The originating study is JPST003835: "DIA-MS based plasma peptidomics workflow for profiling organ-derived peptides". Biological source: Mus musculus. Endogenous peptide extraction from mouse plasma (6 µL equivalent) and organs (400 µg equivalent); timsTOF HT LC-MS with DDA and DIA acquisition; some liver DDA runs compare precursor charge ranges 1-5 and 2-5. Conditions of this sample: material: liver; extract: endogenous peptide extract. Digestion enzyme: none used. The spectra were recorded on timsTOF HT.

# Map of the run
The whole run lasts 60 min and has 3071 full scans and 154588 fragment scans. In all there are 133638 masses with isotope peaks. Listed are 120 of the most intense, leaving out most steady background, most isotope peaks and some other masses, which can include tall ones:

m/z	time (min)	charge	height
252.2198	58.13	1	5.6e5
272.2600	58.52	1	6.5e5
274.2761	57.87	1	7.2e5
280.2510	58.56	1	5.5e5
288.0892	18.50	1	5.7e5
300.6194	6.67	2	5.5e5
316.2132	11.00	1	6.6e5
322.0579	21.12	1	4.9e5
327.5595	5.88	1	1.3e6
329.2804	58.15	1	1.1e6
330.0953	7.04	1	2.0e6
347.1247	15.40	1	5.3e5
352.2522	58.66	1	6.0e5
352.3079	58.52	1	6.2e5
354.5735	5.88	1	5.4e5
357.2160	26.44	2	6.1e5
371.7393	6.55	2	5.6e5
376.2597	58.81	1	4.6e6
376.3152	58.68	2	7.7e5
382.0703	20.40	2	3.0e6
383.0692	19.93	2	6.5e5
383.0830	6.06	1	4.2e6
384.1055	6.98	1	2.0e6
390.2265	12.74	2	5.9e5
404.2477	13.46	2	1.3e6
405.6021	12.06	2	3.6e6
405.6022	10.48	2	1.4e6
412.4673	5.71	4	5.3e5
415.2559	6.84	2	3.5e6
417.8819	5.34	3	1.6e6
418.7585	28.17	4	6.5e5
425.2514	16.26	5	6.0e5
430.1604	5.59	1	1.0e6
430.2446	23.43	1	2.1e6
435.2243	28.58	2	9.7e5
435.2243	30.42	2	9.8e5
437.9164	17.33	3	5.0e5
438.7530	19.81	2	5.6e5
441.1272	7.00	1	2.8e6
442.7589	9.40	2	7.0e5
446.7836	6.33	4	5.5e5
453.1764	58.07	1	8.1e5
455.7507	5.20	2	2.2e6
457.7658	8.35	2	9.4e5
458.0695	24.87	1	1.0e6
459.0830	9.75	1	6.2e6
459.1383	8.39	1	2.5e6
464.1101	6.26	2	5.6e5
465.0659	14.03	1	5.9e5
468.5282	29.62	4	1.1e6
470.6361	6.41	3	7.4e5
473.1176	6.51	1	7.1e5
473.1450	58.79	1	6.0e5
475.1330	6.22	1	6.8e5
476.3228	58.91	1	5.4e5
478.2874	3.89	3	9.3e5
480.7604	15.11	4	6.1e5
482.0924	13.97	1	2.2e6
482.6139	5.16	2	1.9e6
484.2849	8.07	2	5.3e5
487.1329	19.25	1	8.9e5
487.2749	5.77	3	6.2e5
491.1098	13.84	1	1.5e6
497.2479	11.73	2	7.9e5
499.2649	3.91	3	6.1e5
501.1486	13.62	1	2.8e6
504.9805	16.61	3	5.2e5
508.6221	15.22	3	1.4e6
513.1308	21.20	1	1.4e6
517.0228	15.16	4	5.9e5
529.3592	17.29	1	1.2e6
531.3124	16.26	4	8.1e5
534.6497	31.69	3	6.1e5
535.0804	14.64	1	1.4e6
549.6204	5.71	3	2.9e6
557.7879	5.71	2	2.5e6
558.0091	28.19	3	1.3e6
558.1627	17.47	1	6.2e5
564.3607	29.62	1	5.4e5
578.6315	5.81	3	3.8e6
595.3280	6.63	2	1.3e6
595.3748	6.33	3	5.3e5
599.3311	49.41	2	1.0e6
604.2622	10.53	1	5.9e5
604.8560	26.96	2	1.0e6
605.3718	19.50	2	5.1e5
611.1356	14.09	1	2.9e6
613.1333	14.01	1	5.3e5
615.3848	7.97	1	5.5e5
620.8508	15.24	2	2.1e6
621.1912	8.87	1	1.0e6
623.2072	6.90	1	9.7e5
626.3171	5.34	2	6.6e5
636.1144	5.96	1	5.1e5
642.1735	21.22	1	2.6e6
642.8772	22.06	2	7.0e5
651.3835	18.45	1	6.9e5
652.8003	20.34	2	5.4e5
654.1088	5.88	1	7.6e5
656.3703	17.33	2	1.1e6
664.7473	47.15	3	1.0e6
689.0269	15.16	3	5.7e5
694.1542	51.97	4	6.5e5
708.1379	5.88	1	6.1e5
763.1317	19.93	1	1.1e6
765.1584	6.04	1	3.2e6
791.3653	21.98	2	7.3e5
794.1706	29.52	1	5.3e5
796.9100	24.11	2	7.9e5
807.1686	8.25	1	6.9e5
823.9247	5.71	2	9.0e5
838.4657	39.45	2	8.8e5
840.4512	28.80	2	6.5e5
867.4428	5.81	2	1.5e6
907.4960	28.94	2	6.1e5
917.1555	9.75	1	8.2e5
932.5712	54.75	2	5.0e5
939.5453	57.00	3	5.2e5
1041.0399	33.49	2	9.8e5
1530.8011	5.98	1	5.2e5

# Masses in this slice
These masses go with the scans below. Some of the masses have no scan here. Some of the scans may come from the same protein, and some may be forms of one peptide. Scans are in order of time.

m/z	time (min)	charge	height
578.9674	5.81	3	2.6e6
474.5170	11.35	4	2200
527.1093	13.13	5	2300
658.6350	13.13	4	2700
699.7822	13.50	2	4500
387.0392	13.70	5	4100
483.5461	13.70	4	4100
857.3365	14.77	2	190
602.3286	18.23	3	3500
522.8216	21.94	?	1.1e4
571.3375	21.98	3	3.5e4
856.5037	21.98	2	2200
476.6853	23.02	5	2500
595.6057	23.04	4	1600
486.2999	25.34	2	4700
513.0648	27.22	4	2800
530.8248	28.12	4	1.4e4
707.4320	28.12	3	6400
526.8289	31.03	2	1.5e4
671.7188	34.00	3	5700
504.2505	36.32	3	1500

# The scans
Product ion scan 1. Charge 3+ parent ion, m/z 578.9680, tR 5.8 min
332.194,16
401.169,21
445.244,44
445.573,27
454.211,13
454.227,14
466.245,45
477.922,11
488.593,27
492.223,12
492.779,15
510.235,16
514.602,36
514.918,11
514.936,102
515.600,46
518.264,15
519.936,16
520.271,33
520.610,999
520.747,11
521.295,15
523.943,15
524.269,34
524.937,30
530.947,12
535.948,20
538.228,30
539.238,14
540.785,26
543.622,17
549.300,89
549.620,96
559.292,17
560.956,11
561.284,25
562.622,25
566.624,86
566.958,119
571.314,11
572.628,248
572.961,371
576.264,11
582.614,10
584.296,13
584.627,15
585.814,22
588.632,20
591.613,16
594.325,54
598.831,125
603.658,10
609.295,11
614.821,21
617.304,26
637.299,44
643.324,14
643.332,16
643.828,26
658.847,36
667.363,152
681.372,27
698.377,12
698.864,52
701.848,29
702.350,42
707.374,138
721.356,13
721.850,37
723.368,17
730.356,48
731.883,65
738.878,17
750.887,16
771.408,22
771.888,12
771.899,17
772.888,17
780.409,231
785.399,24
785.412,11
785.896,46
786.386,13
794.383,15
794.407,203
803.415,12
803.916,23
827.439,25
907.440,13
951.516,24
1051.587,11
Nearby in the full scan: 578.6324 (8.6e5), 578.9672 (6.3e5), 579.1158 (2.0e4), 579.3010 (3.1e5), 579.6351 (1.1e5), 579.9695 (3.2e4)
Match: FTLSCAAGRPALVEQTA - low
Protein: Homeodomain-interacting protein kinase 1 (Hipk1, O88904), if the peptide is right
Fragment matches: y9++ (492.78), y10++ (521.30), y13++ (643.83), y16++ (794.41), b9 (907.44), b9++ (454.23), b15++ (772.89), y6-NH3 (643.33), y16-H2O++ (785.41), y16-NH3++ (785.90), b12-H2O++ (585.81), precursor-H2O+++ (572.96)

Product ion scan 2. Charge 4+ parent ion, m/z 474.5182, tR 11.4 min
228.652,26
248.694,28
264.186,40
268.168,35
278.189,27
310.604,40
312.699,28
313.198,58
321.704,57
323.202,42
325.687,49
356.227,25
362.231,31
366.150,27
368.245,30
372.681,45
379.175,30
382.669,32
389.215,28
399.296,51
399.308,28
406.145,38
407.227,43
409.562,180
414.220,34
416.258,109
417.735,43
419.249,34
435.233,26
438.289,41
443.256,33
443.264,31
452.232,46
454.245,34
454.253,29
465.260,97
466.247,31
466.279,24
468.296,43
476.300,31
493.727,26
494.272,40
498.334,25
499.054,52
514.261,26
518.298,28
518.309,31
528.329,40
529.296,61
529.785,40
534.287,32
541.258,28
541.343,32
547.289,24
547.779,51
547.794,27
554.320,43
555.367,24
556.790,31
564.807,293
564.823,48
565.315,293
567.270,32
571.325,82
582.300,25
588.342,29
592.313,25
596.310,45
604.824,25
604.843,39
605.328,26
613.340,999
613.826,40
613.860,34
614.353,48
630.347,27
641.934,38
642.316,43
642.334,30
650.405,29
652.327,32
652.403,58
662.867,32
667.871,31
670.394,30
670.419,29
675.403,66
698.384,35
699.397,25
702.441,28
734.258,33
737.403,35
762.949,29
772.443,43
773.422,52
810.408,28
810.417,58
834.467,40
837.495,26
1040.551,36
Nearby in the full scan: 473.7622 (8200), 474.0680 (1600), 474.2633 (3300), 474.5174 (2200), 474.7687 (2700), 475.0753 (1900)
Match: DGAKKAVPAERQIDLQR - fairly high
Protein: Sister chromatid cohesion protein PDS5 homolog A (Pds5a, Q6A026)
Fragment matches: y3 (416.26), y6 (772.44), y8++ (529.30), y9++ (564.81), y10++ (613.34), y11++ (662.87), y12++ (698.38), b6 (571.33), b7 (670.39), y4-NH3 (514.26), y8-NH3 (1040.55), y10-NH3++ (604.82), internal-AVP (268.17), internal-PAER (454.25), internal-PAERQ (582.30), y10-NH3++ isotope (605.33)

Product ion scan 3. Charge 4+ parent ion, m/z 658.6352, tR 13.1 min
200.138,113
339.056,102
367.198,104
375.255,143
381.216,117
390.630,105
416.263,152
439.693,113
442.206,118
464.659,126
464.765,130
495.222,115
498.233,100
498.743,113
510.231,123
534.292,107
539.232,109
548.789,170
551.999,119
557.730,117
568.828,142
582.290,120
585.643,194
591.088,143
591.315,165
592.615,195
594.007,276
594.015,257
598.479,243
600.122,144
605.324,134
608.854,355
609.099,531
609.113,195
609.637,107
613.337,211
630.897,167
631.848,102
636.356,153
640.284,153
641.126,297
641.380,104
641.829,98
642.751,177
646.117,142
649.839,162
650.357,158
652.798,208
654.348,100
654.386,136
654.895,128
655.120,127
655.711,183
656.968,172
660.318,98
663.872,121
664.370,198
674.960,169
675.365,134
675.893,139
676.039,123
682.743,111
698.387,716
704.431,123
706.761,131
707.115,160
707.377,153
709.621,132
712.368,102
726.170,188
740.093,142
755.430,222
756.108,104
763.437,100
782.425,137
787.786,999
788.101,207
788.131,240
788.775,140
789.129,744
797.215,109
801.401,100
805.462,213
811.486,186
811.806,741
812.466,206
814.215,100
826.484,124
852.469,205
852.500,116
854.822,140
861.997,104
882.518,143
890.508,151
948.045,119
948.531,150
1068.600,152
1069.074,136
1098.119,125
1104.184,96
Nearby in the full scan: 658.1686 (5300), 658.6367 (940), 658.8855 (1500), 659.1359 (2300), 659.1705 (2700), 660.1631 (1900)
Compared with scan 2, this peptide measures about 736.47 Da heavier. The peaks in common include scan 2's y3, y10++ and y12++.
Match: AKAPKLQDGAKKAVPAERQIDLQR - high
Protein: Sister chromatid cohesion protein PDS5 homolog A (Pds5a, Q6A026)
Fragment matches: y3 (416.26), y7++ (464.77), y10++ (613.34), y12++ (698.39), y14++ (826.48), y15++ (862.00), y16++ (890.51), y16+++ (594.02), y17++ (948.05), y19++ (1068.60), y20+++ (755.43), y21+++ (787.79), y21++++ (591.09), y22++++ (608.85), b2 (200.14), b8 (852.50), b13++ (654.39), y11-NH3++ (654.35), y22++++ isotope (609.10)

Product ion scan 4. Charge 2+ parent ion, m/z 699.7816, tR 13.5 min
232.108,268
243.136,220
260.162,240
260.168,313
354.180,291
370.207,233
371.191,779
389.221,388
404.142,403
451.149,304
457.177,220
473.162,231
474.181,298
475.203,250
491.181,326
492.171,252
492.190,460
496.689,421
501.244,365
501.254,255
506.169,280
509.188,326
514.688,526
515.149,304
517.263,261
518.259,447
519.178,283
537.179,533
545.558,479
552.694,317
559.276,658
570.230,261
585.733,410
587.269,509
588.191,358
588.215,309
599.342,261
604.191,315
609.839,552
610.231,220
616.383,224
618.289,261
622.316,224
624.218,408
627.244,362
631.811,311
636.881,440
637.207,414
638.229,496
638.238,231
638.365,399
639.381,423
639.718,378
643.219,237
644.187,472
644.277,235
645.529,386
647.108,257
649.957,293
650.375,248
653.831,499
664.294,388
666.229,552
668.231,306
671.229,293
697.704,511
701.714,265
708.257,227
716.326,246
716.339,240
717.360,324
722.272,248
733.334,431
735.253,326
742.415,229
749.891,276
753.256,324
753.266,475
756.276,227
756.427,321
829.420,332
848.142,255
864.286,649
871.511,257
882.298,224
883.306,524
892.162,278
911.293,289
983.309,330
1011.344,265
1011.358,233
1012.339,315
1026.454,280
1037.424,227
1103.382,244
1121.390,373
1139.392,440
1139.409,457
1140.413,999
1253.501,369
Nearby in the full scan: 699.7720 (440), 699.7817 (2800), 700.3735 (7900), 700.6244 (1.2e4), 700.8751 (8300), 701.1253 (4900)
Match: EEDYESEEQLQ - high
Protein: Ubiquinone biosynthesis protein COQ9, mitochondrial (Coq9, Q8K1Z0)
Fragment matches: y2 (260.16), y4 (517.26), y6 (733.33), b4 (537.18), b5 (666.23), b6 (753.26), b7 (882.30), b8 (1011.34), b9 (1139.41), y2-NH3 (243.14), y3-H2O (370.21), y3-NH3 (371.19), b4-H2O (519.18), b6-H2O (735.25), b7-H2O (864.29), b9-H2O (1121.39), a4 (509.19), a5 (638.23), b8 isotope (1012.34)

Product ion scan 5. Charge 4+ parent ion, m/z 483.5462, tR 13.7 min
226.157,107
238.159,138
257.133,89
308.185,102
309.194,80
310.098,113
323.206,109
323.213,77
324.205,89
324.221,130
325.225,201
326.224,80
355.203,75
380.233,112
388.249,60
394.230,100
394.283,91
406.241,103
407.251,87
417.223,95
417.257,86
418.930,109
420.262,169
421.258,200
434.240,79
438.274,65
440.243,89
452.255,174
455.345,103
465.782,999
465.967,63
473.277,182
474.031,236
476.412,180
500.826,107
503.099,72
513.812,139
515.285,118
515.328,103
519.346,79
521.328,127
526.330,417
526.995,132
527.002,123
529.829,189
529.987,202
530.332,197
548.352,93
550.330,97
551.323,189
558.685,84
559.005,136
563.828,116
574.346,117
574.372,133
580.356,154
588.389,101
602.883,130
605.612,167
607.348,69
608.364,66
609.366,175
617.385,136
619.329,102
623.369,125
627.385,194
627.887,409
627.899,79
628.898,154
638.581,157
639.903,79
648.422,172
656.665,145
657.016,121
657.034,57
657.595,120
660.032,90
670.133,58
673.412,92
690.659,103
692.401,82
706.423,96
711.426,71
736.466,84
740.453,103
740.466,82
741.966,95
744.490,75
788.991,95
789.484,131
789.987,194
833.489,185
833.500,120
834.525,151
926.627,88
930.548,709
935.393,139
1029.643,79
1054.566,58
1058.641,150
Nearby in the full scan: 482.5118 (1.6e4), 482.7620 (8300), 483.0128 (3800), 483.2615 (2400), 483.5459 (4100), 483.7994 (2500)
Match: [Acetyl]-SKPPPKPVKPGQVKVFR - high
Protein: Osteoclast-stimulating factor 1 (Ostf1, Q62422)
Fragment matches: y3 (421.26), y5 (648.42), y7 (833.50), y7++ (417.26), y8 (930.55), y8++ (465.78), y9 (1058.64), y9++ (529.83), y11++ (627.89), y11+++ (418.93), y13++ (740.47), y14++ (788.99), y14+++ (526.33), y15+++ (558.69), b3 (355.20), b4 (452.26), y6-NH3++ (380.23), b4-H2O (434.24), internal-KPV (325.23), internal-KPPP (420.26), y9++ isotope (530.33)

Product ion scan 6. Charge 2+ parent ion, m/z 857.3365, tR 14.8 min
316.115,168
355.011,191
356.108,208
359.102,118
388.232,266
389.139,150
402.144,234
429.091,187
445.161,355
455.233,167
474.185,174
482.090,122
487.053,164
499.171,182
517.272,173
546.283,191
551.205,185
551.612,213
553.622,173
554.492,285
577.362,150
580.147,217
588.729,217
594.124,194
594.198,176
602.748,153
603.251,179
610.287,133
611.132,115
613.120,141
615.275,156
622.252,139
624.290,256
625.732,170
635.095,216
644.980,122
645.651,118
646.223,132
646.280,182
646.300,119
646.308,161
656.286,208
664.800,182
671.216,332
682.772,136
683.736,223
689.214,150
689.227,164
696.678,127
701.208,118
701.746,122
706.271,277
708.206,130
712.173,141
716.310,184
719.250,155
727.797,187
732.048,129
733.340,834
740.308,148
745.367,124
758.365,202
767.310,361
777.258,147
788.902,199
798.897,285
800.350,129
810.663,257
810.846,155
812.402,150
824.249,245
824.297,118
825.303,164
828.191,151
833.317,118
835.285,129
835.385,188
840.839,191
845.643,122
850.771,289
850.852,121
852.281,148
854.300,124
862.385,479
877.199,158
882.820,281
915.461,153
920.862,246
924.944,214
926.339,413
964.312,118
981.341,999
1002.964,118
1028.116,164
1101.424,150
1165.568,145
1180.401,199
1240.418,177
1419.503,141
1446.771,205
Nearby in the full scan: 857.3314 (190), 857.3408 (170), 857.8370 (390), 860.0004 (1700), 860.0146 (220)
Against scan 4, the neutral mass is about 315.11 Da heavier. The peaks in common include that scan's y4 and y6. Moved by the same mass: that scan's b4 to 852.28 (b7 here), b5 to 981.34 (b8 here).
Match: GEEEEDYESEEQLQ - fairly high
Protein: Ubiquinone biosynthesis protein COQ9, mitochondrial (Coq9, Q8K1Z0)
Fragment matches: y4 (517.27), y5 (646.31), y6 (733.34), y7 (862.39), b3 (316.12), b4 (445.16), b6 (689.23), b7 (852.28), b8 (981.34), y6-NH3 (716.31), b6-H2O (671.22), a7 (824.30)

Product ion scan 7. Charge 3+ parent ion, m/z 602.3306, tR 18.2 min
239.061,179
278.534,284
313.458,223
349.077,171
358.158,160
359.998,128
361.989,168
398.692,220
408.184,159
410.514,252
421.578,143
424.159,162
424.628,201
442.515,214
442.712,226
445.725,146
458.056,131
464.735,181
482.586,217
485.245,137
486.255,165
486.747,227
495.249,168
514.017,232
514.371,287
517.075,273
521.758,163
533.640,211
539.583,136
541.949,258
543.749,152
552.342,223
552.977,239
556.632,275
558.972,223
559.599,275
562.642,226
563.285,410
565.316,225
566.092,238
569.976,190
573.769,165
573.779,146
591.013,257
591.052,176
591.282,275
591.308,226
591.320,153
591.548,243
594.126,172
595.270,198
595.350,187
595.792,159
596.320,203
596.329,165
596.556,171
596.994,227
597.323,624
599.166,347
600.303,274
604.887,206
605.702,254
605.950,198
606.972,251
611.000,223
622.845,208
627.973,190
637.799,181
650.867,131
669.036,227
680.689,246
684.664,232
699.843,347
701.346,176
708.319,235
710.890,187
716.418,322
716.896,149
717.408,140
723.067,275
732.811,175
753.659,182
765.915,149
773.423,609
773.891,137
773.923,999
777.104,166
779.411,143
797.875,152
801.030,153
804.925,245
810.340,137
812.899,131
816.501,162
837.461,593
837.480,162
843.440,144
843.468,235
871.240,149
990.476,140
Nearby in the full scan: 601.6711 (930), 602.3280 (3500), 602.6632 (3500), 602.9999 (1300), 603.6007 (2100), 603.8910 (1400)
Match: MKNNQSKSANSTLRLL - fairly high
Protein: Sister chromatid cohesion protein PDS5 homolog A (Pds5a, Q6A026)
Fragment matches: y4 (514.37), y7 (816.50), y11++ (595.35), y14++ (773.42), y15++ (837.46), b9++ (495.25), b11++ (595.79), y12-NH3++ (650.87), b10-NH3++ (543.75), b12-NH3++ (637.80), precursor-H2O+++ (596.33), y14++ isotope (773.92)

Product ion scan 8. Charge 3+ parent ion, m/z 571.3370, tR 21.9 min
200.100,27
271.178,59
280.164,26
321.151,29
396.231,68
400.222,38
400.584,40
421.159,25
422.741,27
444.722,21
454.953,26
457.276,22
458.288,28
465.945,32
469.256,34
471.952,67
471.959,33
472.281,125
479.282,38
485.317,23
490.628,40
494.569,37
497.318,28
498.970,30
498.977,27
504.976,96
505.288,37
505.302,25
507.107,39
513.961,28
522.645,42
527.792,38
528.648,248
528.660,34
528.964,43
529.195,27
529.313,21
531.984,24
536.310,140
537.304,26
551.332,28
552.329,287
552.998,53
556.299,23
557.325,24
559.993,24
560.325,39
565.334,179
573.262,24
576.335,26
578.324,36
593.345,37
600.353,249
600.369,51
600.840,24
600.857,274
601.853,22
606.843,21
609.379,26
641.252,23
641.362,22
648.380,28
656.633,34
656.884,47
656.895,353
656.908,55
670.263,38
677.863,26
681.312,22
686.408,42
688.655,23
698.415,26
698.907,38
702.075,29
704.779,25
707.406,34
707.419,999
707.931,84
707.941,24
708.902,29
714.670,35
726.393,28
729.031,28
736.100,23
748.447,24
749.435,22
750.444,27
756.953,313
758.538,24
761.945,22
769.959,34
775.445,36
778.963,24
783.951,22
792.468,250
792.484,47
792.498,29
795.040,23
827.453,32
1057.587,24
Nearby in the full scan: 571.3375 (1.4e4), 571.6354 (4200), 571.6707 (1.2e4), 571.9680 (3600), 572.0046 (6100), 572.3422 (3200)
Match: GAAVTLKNLTGLNQRR - high
Protein: Ubiquinone biosynthesis protein COQ9, mitochondrial (Coq9, Q8K1Z0)
Fragment matches: y5 (686.41), y7++ (422.74), y8++ (479.28), y9++ (536.31), y10++ (600.35), y11++ (656.90), y12++ (707.42), y13++ (756.95), y14++ (792.47), y14+++ (528.65), y15+++ (552.33), b3 (200.10), b5 (400.22), y4-NH3 (556.30), y6-NH3 (726.39), y7-NH3 (827.45), y9-NH3++ (527.79), y11-NH3++ (648.38), y12-H2O++ (698.42), y12-NH3++ (698.91), y13-NH3++ (748.45), y14-NH3++ (783.95), b11-NH3++ (505.29), precursor-H2O+++ (565.33), internal-TLKN (457.28), y10++ isotope (600.86)

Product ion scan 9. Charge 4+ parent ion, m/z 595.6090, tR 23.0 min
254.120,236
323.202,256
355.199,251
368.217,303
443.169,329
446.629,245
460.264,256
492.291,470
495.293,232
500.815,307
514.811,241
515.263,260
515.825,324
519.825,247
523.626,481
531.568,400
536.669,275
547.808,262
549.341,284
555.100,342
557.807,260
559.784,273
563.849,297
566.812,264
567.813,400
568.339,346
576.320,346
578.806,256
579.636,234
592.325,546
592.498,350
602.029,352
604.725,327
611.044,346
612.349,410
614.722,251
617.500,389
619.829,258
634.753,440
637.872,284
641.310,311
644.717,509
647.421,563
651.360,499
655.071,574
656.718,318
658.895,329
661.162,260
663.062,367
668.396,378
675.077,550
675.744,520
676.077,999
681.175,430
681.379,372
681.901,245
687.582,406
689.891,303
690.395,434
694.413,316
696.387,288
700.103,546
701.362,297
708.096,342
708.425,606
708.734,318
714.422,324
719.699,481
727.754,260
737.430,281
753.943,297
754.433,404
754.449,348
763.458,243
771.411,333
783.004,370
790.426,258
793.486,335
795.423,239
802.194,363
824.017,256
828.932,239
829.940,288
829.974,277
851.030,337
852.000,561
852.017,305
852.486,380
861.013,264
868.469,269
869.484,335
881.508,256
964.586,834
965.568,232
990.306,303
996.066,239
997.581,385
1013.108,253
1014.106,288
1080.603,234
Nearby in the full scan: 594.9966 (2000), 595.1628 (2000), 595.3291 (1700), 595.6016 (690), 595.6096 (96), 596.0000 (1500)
Relative to scan 5, the neutral mass is about 448.25 Da heavier. Recurring here: that scan's b3. Moved by the same mass, divided by the ion's charge: scan 5's y8++ to 689.89 (y12++ here), y9++ to 753.94 (y13++ here), y11++ to 852.00 (y15++ here), y11+++ to 568.34 (y15+++ here), y13++ to 964.59 (y17++ here).
Match: [Acetyl]-SKPPPKPVKPGQVKVFRALYT - fairly high
Protein: Osteoclast-stimulating factor 1 (Ostf1, Q62422)
Fragment matches: y7 (869.48), y8 (997.58), y12++ (689.89), y12+++ (460.26), y13++ (753.94), y15++ (852.00), y15+++ (568.34), y16+++ (611.04), y17++ (964.59), y18++ (1013.11), y18+++ (675.74), y19+++ (708.10), b3 (355.20), y12-NH3++ (681.38), y18+++ isotope (676.08), y12++ isotope (690.40), y19+++ isotope (708.43), y13++ isotope (754.45)

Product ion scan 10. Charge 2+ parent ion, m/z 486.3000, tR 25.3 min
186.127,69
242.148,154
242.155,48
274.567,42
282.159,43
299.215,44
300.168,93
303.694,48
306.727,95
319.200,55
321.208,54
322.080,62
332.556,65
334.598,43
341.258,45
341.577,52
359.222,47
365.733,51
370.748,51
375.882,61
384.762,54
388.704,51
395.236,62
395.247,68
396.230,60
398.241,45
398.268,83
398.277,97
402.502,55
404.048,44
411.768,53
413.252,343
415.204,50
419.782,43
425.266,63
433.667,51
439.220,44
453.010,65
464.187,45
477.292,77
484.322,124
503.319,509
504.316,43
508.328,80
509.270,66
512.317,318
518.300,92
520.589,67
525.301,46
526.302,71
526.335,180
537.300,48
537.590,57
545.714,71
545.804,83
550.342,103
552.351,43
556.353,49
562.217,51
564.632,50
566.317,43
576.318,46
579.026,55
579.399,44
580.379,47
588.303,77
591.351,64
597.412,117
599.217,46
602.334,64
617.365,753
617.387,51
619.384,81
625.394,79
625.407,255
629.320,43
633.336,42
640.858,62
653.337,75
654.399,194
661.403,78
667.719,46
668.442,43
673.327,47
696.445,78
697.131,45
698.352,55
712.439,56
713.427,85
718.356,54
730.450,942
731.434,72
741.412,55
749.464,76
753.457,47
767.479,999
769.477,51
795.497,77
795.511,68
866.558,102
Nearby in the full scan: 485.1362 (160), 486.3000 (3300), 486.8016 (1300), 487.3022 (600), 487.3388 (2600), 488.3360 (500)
Match: AGILNGKLVS - high
Protein: C-1-tetrahydrofolate synthase, cytoplasmic (Mthfd1, Q922D8)
Fragment matches: y5 (503.32), y6 (617.37), y7 (730.45), y7++ (365.73), b3 (242.15), b6 (526.30), b7 (654.40), b8 (767.48), b9 (866.56), y7-H2O (712.44), y7-NH3 (713.43), b6-NH3 (509.27), b8-H2O (749.46), b9-NH3++ (425.27), precursor-H2O++ (477.29), internal-GK (186.13), internal-NGK (300.17), internal-KLV (341.26), internal-GILN (398.24), internal-GKLV (398.28), internal-LNGK (413.25)

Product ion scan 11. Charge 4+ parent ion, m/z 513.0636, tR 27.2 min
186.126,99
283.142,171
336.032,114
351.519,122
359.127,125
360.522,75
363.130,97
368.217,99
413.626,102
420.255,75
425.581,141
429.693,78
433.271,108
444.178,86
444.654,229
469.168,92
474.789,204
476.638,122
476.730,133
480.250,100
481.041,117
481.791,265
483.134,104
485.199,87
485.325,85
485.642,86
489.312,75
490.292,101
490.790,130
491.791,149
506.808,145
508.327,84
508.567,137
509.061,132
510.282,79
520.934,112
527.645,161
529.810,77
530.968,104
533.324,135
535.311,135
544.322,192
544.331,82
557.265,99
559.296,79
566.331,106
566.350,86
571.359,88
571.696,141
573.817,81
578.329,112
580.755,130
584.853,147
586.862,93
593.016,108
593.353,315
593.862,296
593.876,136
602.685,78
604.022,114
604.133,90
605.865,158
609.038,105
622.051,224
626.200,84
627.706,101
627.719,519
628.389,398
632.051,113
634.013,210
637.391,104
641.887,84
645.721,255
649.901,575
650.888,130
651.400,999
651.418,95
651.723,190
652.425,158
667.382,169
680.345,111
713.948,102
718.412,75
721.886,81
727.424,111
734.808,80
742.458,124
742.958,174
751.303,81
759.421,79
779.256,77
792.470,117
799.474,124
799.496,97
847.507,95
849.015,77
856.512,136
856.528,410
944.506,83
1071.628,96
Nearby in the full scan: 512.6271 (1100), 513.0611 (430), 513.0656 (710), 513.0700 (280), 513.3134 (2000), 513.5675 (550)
Match: PAGILNGKLVSAQIRDRLK - fairly high
Protein: C-1-tetrahydrofolate synthase, cytoplasmic (Mthfd1, Q922D8)
Fragment matches: y10++ (593.35), y11++ (649.90), y12++ (713.95), y13++ (742.46), y14++ (799.47), y14+++ (533.32), y17+++ (627.72), y18+++ (651.40), b6 (566.33), y8-NH3++ (491.79), y9-NH3++ (535.31), y10-NH3++ (584.85), b9-NH3 (847.51), precursor-H2O++++ (508.57), y13++ isotope (742.96)

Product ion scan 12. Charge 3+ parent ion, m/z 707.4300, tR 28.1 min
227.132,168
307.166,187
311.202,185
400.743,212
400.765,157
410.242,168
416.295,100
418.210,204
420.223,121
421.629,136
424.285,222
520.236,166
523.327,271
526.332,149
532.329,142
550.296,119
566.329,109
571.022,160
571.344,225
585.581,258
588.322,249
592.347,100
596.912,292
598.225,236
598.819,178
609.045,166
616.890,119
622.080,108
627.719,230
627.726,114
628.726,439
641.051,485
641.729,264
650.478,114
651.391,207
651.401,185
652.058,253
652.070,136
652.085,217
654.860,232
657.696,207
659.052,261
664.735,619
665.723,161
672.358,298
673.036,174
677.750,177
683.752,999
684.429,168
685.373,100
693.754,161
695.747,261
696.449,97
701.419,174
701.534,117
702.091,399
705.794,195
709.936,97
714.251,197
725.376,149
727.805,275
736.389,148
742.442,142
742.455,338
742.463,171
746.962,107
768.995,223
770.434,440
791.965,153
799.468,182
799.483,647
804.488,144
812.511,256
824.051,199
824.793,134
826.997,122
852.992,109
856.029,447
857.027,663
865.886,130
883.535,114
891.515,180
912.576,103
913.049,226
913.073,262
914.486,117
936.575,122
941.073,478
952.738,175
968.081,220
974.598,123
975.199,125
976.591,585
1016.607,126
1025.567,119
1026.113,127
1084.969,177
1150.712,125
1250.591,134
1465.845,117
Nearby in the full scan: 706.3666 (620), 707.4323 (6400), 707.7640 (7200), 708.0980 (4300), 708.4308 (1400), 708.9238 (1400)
Relative to scan 11, this peptide measures about 71.04 Da heavier. The peaks in common include that scan's y13++, y14++, y17+++ and y18+++.
Match: APAGILNGKLVSAQIRDRLK - fairly high
Protein: C-1-tetrahydrofolate synthase, cytoplasmic (Mthfd1, Q922D8)
Fragment matches: y3 (416.30), y6++ (400.77), y13++ (742.46), y14++ (799.48), y15++ (856.03), y16++ (912.58), y17++ (941.07), y17+++ (627.72), y18++ (976.59), y18+++ (651.40), y19+++ (683.75), b5 (410.24), b6 (523.33), b17++ (852.99), y18-NH3++ (968.08), b9-H2O (804.49), b11-H2O (1016.61), precursor-H2O+++ (701.42)

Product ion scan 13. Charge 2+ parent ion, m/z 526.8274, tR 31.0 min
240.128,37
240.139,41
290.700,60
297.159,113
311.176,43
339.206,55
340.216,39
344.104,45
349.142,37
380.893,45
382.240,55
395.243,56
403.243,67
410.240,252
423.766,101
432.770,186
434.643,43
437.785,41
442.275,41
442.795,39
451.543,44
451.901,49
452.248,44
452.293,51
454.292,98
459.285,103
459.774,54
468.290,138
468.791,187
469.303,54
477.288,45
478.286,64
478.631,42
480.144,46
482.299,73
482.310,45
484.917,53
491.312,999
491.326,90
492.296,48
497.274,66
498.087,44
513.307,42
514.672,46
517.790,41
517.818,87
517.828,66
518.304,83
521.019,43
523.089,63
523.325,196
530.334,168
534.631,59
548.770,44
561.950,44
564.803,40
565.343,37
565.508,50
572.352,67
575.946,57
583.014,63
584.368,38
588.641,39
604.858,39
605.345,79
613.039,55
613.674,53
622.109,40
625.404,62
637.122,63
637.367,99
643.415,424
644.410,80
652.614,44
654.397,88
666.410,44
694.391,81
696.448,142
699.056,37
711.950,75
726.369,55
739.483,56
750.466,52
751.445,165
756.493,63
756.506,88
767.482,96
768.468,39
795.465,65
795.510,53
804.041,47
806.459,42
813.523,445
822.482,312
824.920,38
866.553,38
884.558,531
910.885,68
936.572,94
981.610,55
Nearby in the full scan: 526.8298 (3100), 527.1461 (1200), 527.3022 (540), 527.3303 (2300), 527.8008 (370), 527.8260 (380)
Match: APAGILNGKLV - high
Protein: C-1-tetrahydrofolate synthase, cytoplasmic (Mthfd1, Q922D8)
Fragment matches: y5 (530.33), y6 (643.42), y7 (756.49), y8 (813.52), y9 (884.56), y10 (981.61), y10++ (491.31), b3 (240.14), b4 (297.16), b5 (410.24), b6 (523.33), b7 (637.37), b8 (694.39), b9 (822.48), b10++ (468.29), y5-NH3 (513.31), y7-NH3 (739.48), b10-H2O++ (459.29), b10-NH3++ (459.77), precursor-H2O++ (517.82), internal-PAGI (339.21)

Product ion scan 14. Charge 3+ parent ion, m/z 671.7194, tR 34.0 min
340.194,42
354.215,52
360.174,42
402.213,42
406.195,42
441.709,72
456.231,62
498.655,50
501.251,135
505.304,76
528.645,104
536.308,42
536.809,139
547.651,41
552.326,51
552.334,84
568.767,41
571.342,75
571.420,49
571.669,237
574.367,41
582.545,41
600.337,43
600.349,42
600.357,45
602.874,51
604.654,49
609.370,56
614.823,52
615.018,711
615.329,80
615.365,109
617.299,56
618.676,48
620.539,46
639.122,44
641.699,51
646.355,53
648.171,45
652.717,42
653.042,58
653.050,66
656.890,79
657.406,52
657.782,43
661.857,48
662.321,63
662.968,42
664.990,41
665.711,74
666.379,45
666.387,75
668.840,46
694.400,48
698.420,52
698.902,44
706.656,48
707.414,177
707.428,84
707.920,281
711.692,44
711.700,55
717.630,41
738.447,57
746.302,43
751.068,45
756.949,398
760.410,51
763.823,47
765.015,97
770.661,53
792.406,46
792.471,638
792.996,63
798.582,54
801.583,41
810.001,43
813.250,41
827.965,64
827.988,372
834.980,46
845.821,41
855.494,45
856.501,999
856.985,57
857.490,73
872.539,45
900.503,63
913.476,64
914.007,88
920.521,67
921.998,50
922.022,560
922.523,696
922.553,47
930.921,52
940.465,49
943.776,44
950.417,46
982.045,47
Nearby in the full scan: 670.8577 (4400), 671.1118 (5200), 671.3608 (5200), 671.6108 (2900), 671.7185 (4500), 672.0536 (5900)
Compared with scan 8, this peptide measures about 301.15 Da heavier. The peaks in common include scan 8's y9++, y10++, y11++, y12++, y13++ and y14++. Moved by the same mass: that scan's b3 to 501.25 (b6 here).
Match: GLMGAAVTLKNLTGLNQRR - high
Protein: Ubiquinone biosynthesis protein COQ9, mitochondrial (Coq9, Q8K1Z0)
Fragment matches: y9++ (536.31), y10++ (600.35), y11++ (656.89), y12++ (707.41), y13++ (756.95), y14++ (792.47), y15++ (827.99), y16++ (856.50), y17++ (922.02), y17+++ (615.02), b6 (501.25), y12-H2O++ (698.42), y12-NH3++ (698.90), precursor-H2O+++ (665.71), y12++ isotope (707.92), y17++ isotope (922.52)

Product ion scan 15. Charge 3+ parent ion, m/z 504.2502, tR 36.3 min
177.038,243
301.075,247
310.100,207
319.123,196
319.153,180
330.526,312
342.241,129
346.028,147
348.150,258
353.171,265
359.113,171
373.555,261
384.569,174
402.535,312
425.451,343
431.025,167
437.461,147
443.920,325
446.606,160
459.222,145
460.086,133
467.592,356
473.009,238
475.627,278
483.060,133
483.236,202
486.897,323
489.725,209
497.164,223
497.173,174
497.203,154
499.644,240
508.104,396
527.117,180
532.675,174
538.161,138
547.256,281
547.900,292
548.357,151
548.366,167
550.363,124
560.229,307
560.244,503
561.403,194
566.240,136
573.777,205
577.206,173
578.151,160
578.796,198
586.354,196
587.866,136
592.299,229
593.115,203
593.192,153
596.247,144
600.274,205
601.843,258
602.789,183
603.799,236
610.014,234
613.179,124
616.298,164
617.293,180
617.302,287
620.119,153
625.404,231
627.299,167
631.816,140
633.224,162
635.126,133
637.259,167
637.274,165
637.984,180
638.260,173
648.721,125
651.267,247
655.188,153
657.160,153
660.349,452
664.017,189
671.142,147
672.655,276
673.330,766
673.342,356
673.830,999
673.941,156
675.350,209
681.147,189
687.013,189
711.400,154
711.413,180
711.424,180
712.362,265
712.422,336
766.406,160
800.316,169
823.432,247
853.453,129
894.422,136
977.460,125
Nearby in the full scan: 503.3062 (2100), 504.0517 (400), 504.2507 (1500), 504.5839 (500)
Match: SYRDDYYRILF - fairly high
Protein: eIF-2-alpha kinase GCN2 (Eif2ak4, Q9QZ05)
Fragment matches: y4 (548.36), y5 (711.42), y10++ (712.36), b5 (637.26), b6 (800.32), b8++ (560.24), b10++ (673.33), b10++ isotope (673.83)

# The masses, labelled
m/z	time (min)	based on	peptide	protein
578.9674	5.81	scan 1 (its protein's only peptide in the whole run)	FTLSCAAGRPALVEQTA (uncertain)	Hipk1, if the peptide is right (rests on one peptide)
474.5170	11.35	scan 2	DGAKKAVPAERQIDLQR	Pds5a
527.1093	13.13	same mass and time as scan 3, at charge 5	AKAPKLQDGAKKAVPAERQIDLQR	Pds5a
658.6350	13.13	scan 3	AKAPKLQDGAKKAVPAERQIDLQR	Pds5a
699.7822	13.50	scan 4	EEDYESEEQLQ	Coq9
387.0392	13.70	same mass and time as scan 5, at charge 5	[Acetyl]-SKPPPKPVKPGQVKVFR	Ostf1
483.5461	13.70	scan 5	[Acetyl]-SKPPPKPVKPGQVKVFR	Ostf1
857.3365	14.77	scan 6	GEEEEDYESEEQLQ	Coq9
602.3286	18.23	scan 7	MKNNQSKSANSTLRLL	Pds5a
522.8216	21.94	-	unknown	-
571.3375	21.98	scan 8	GAAVTLKNLTGLNQRR	Coq9
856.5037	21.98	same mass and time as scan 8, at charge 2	GAAVTLKNLTGLNQRR	Coq9
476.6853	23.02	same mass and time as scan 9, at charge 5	[Acetyl]-SKPPPKPVKPGQVKVFRALYT	Ostf1
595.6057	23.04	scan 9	[Acetyl]-SKPPPKPVKPGQVKVFRALYT	Ostf1
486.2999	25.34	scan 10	AGILNGKLVS	Mthfd1
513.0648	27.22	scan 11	PAGILNGKLVSAQIRDRLK	Mthfd1
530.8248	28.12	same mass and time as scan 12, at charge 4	APAGILNGKLVSAQIRDRLK	Mthfd1
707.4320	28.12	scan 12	APAGILNGKLVSAQIRDRLK	Mthfd1
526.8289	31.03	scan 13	APAGILNGKLV	Mthfd1
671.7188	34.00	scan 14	GLMGAAVTLKNLTGLNQRR	Coq9
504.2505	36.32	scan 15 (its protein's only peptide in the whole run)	SYRDDYYRILF	Eif2ak4 (rests on one peptide)

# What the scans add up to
- Scans 2, 3 and 7: 3 peptides of Sister chromatid cohesion protein PDS5 homolog A (Pds5a, Q6A026). These scans cover residues 848-863 and 1309-1332 of its 1332 residues.
- Scans 4, 6, 8 and 14: 4 peptides of Ubiquinone biosynthesis protein COQ9, mitochondrial (Coq9, Q8K1Z0). These scans cover residues 82-95 and 295-313 of its 313 residues.
- Scans 5 and 9: 2 peptides of Osteoclast-stimulating factor 1 (Ostf1, Q62422). These scans cover residues 2-22 of its 215 residues.
- Scans 10, 11, 12 and 13: 4 peptides of C-1-tetrahydrofolate synthase, cytoplasmic (Mthfd1, Q922D8). These scans cover residues 2-21 of its 935 residues.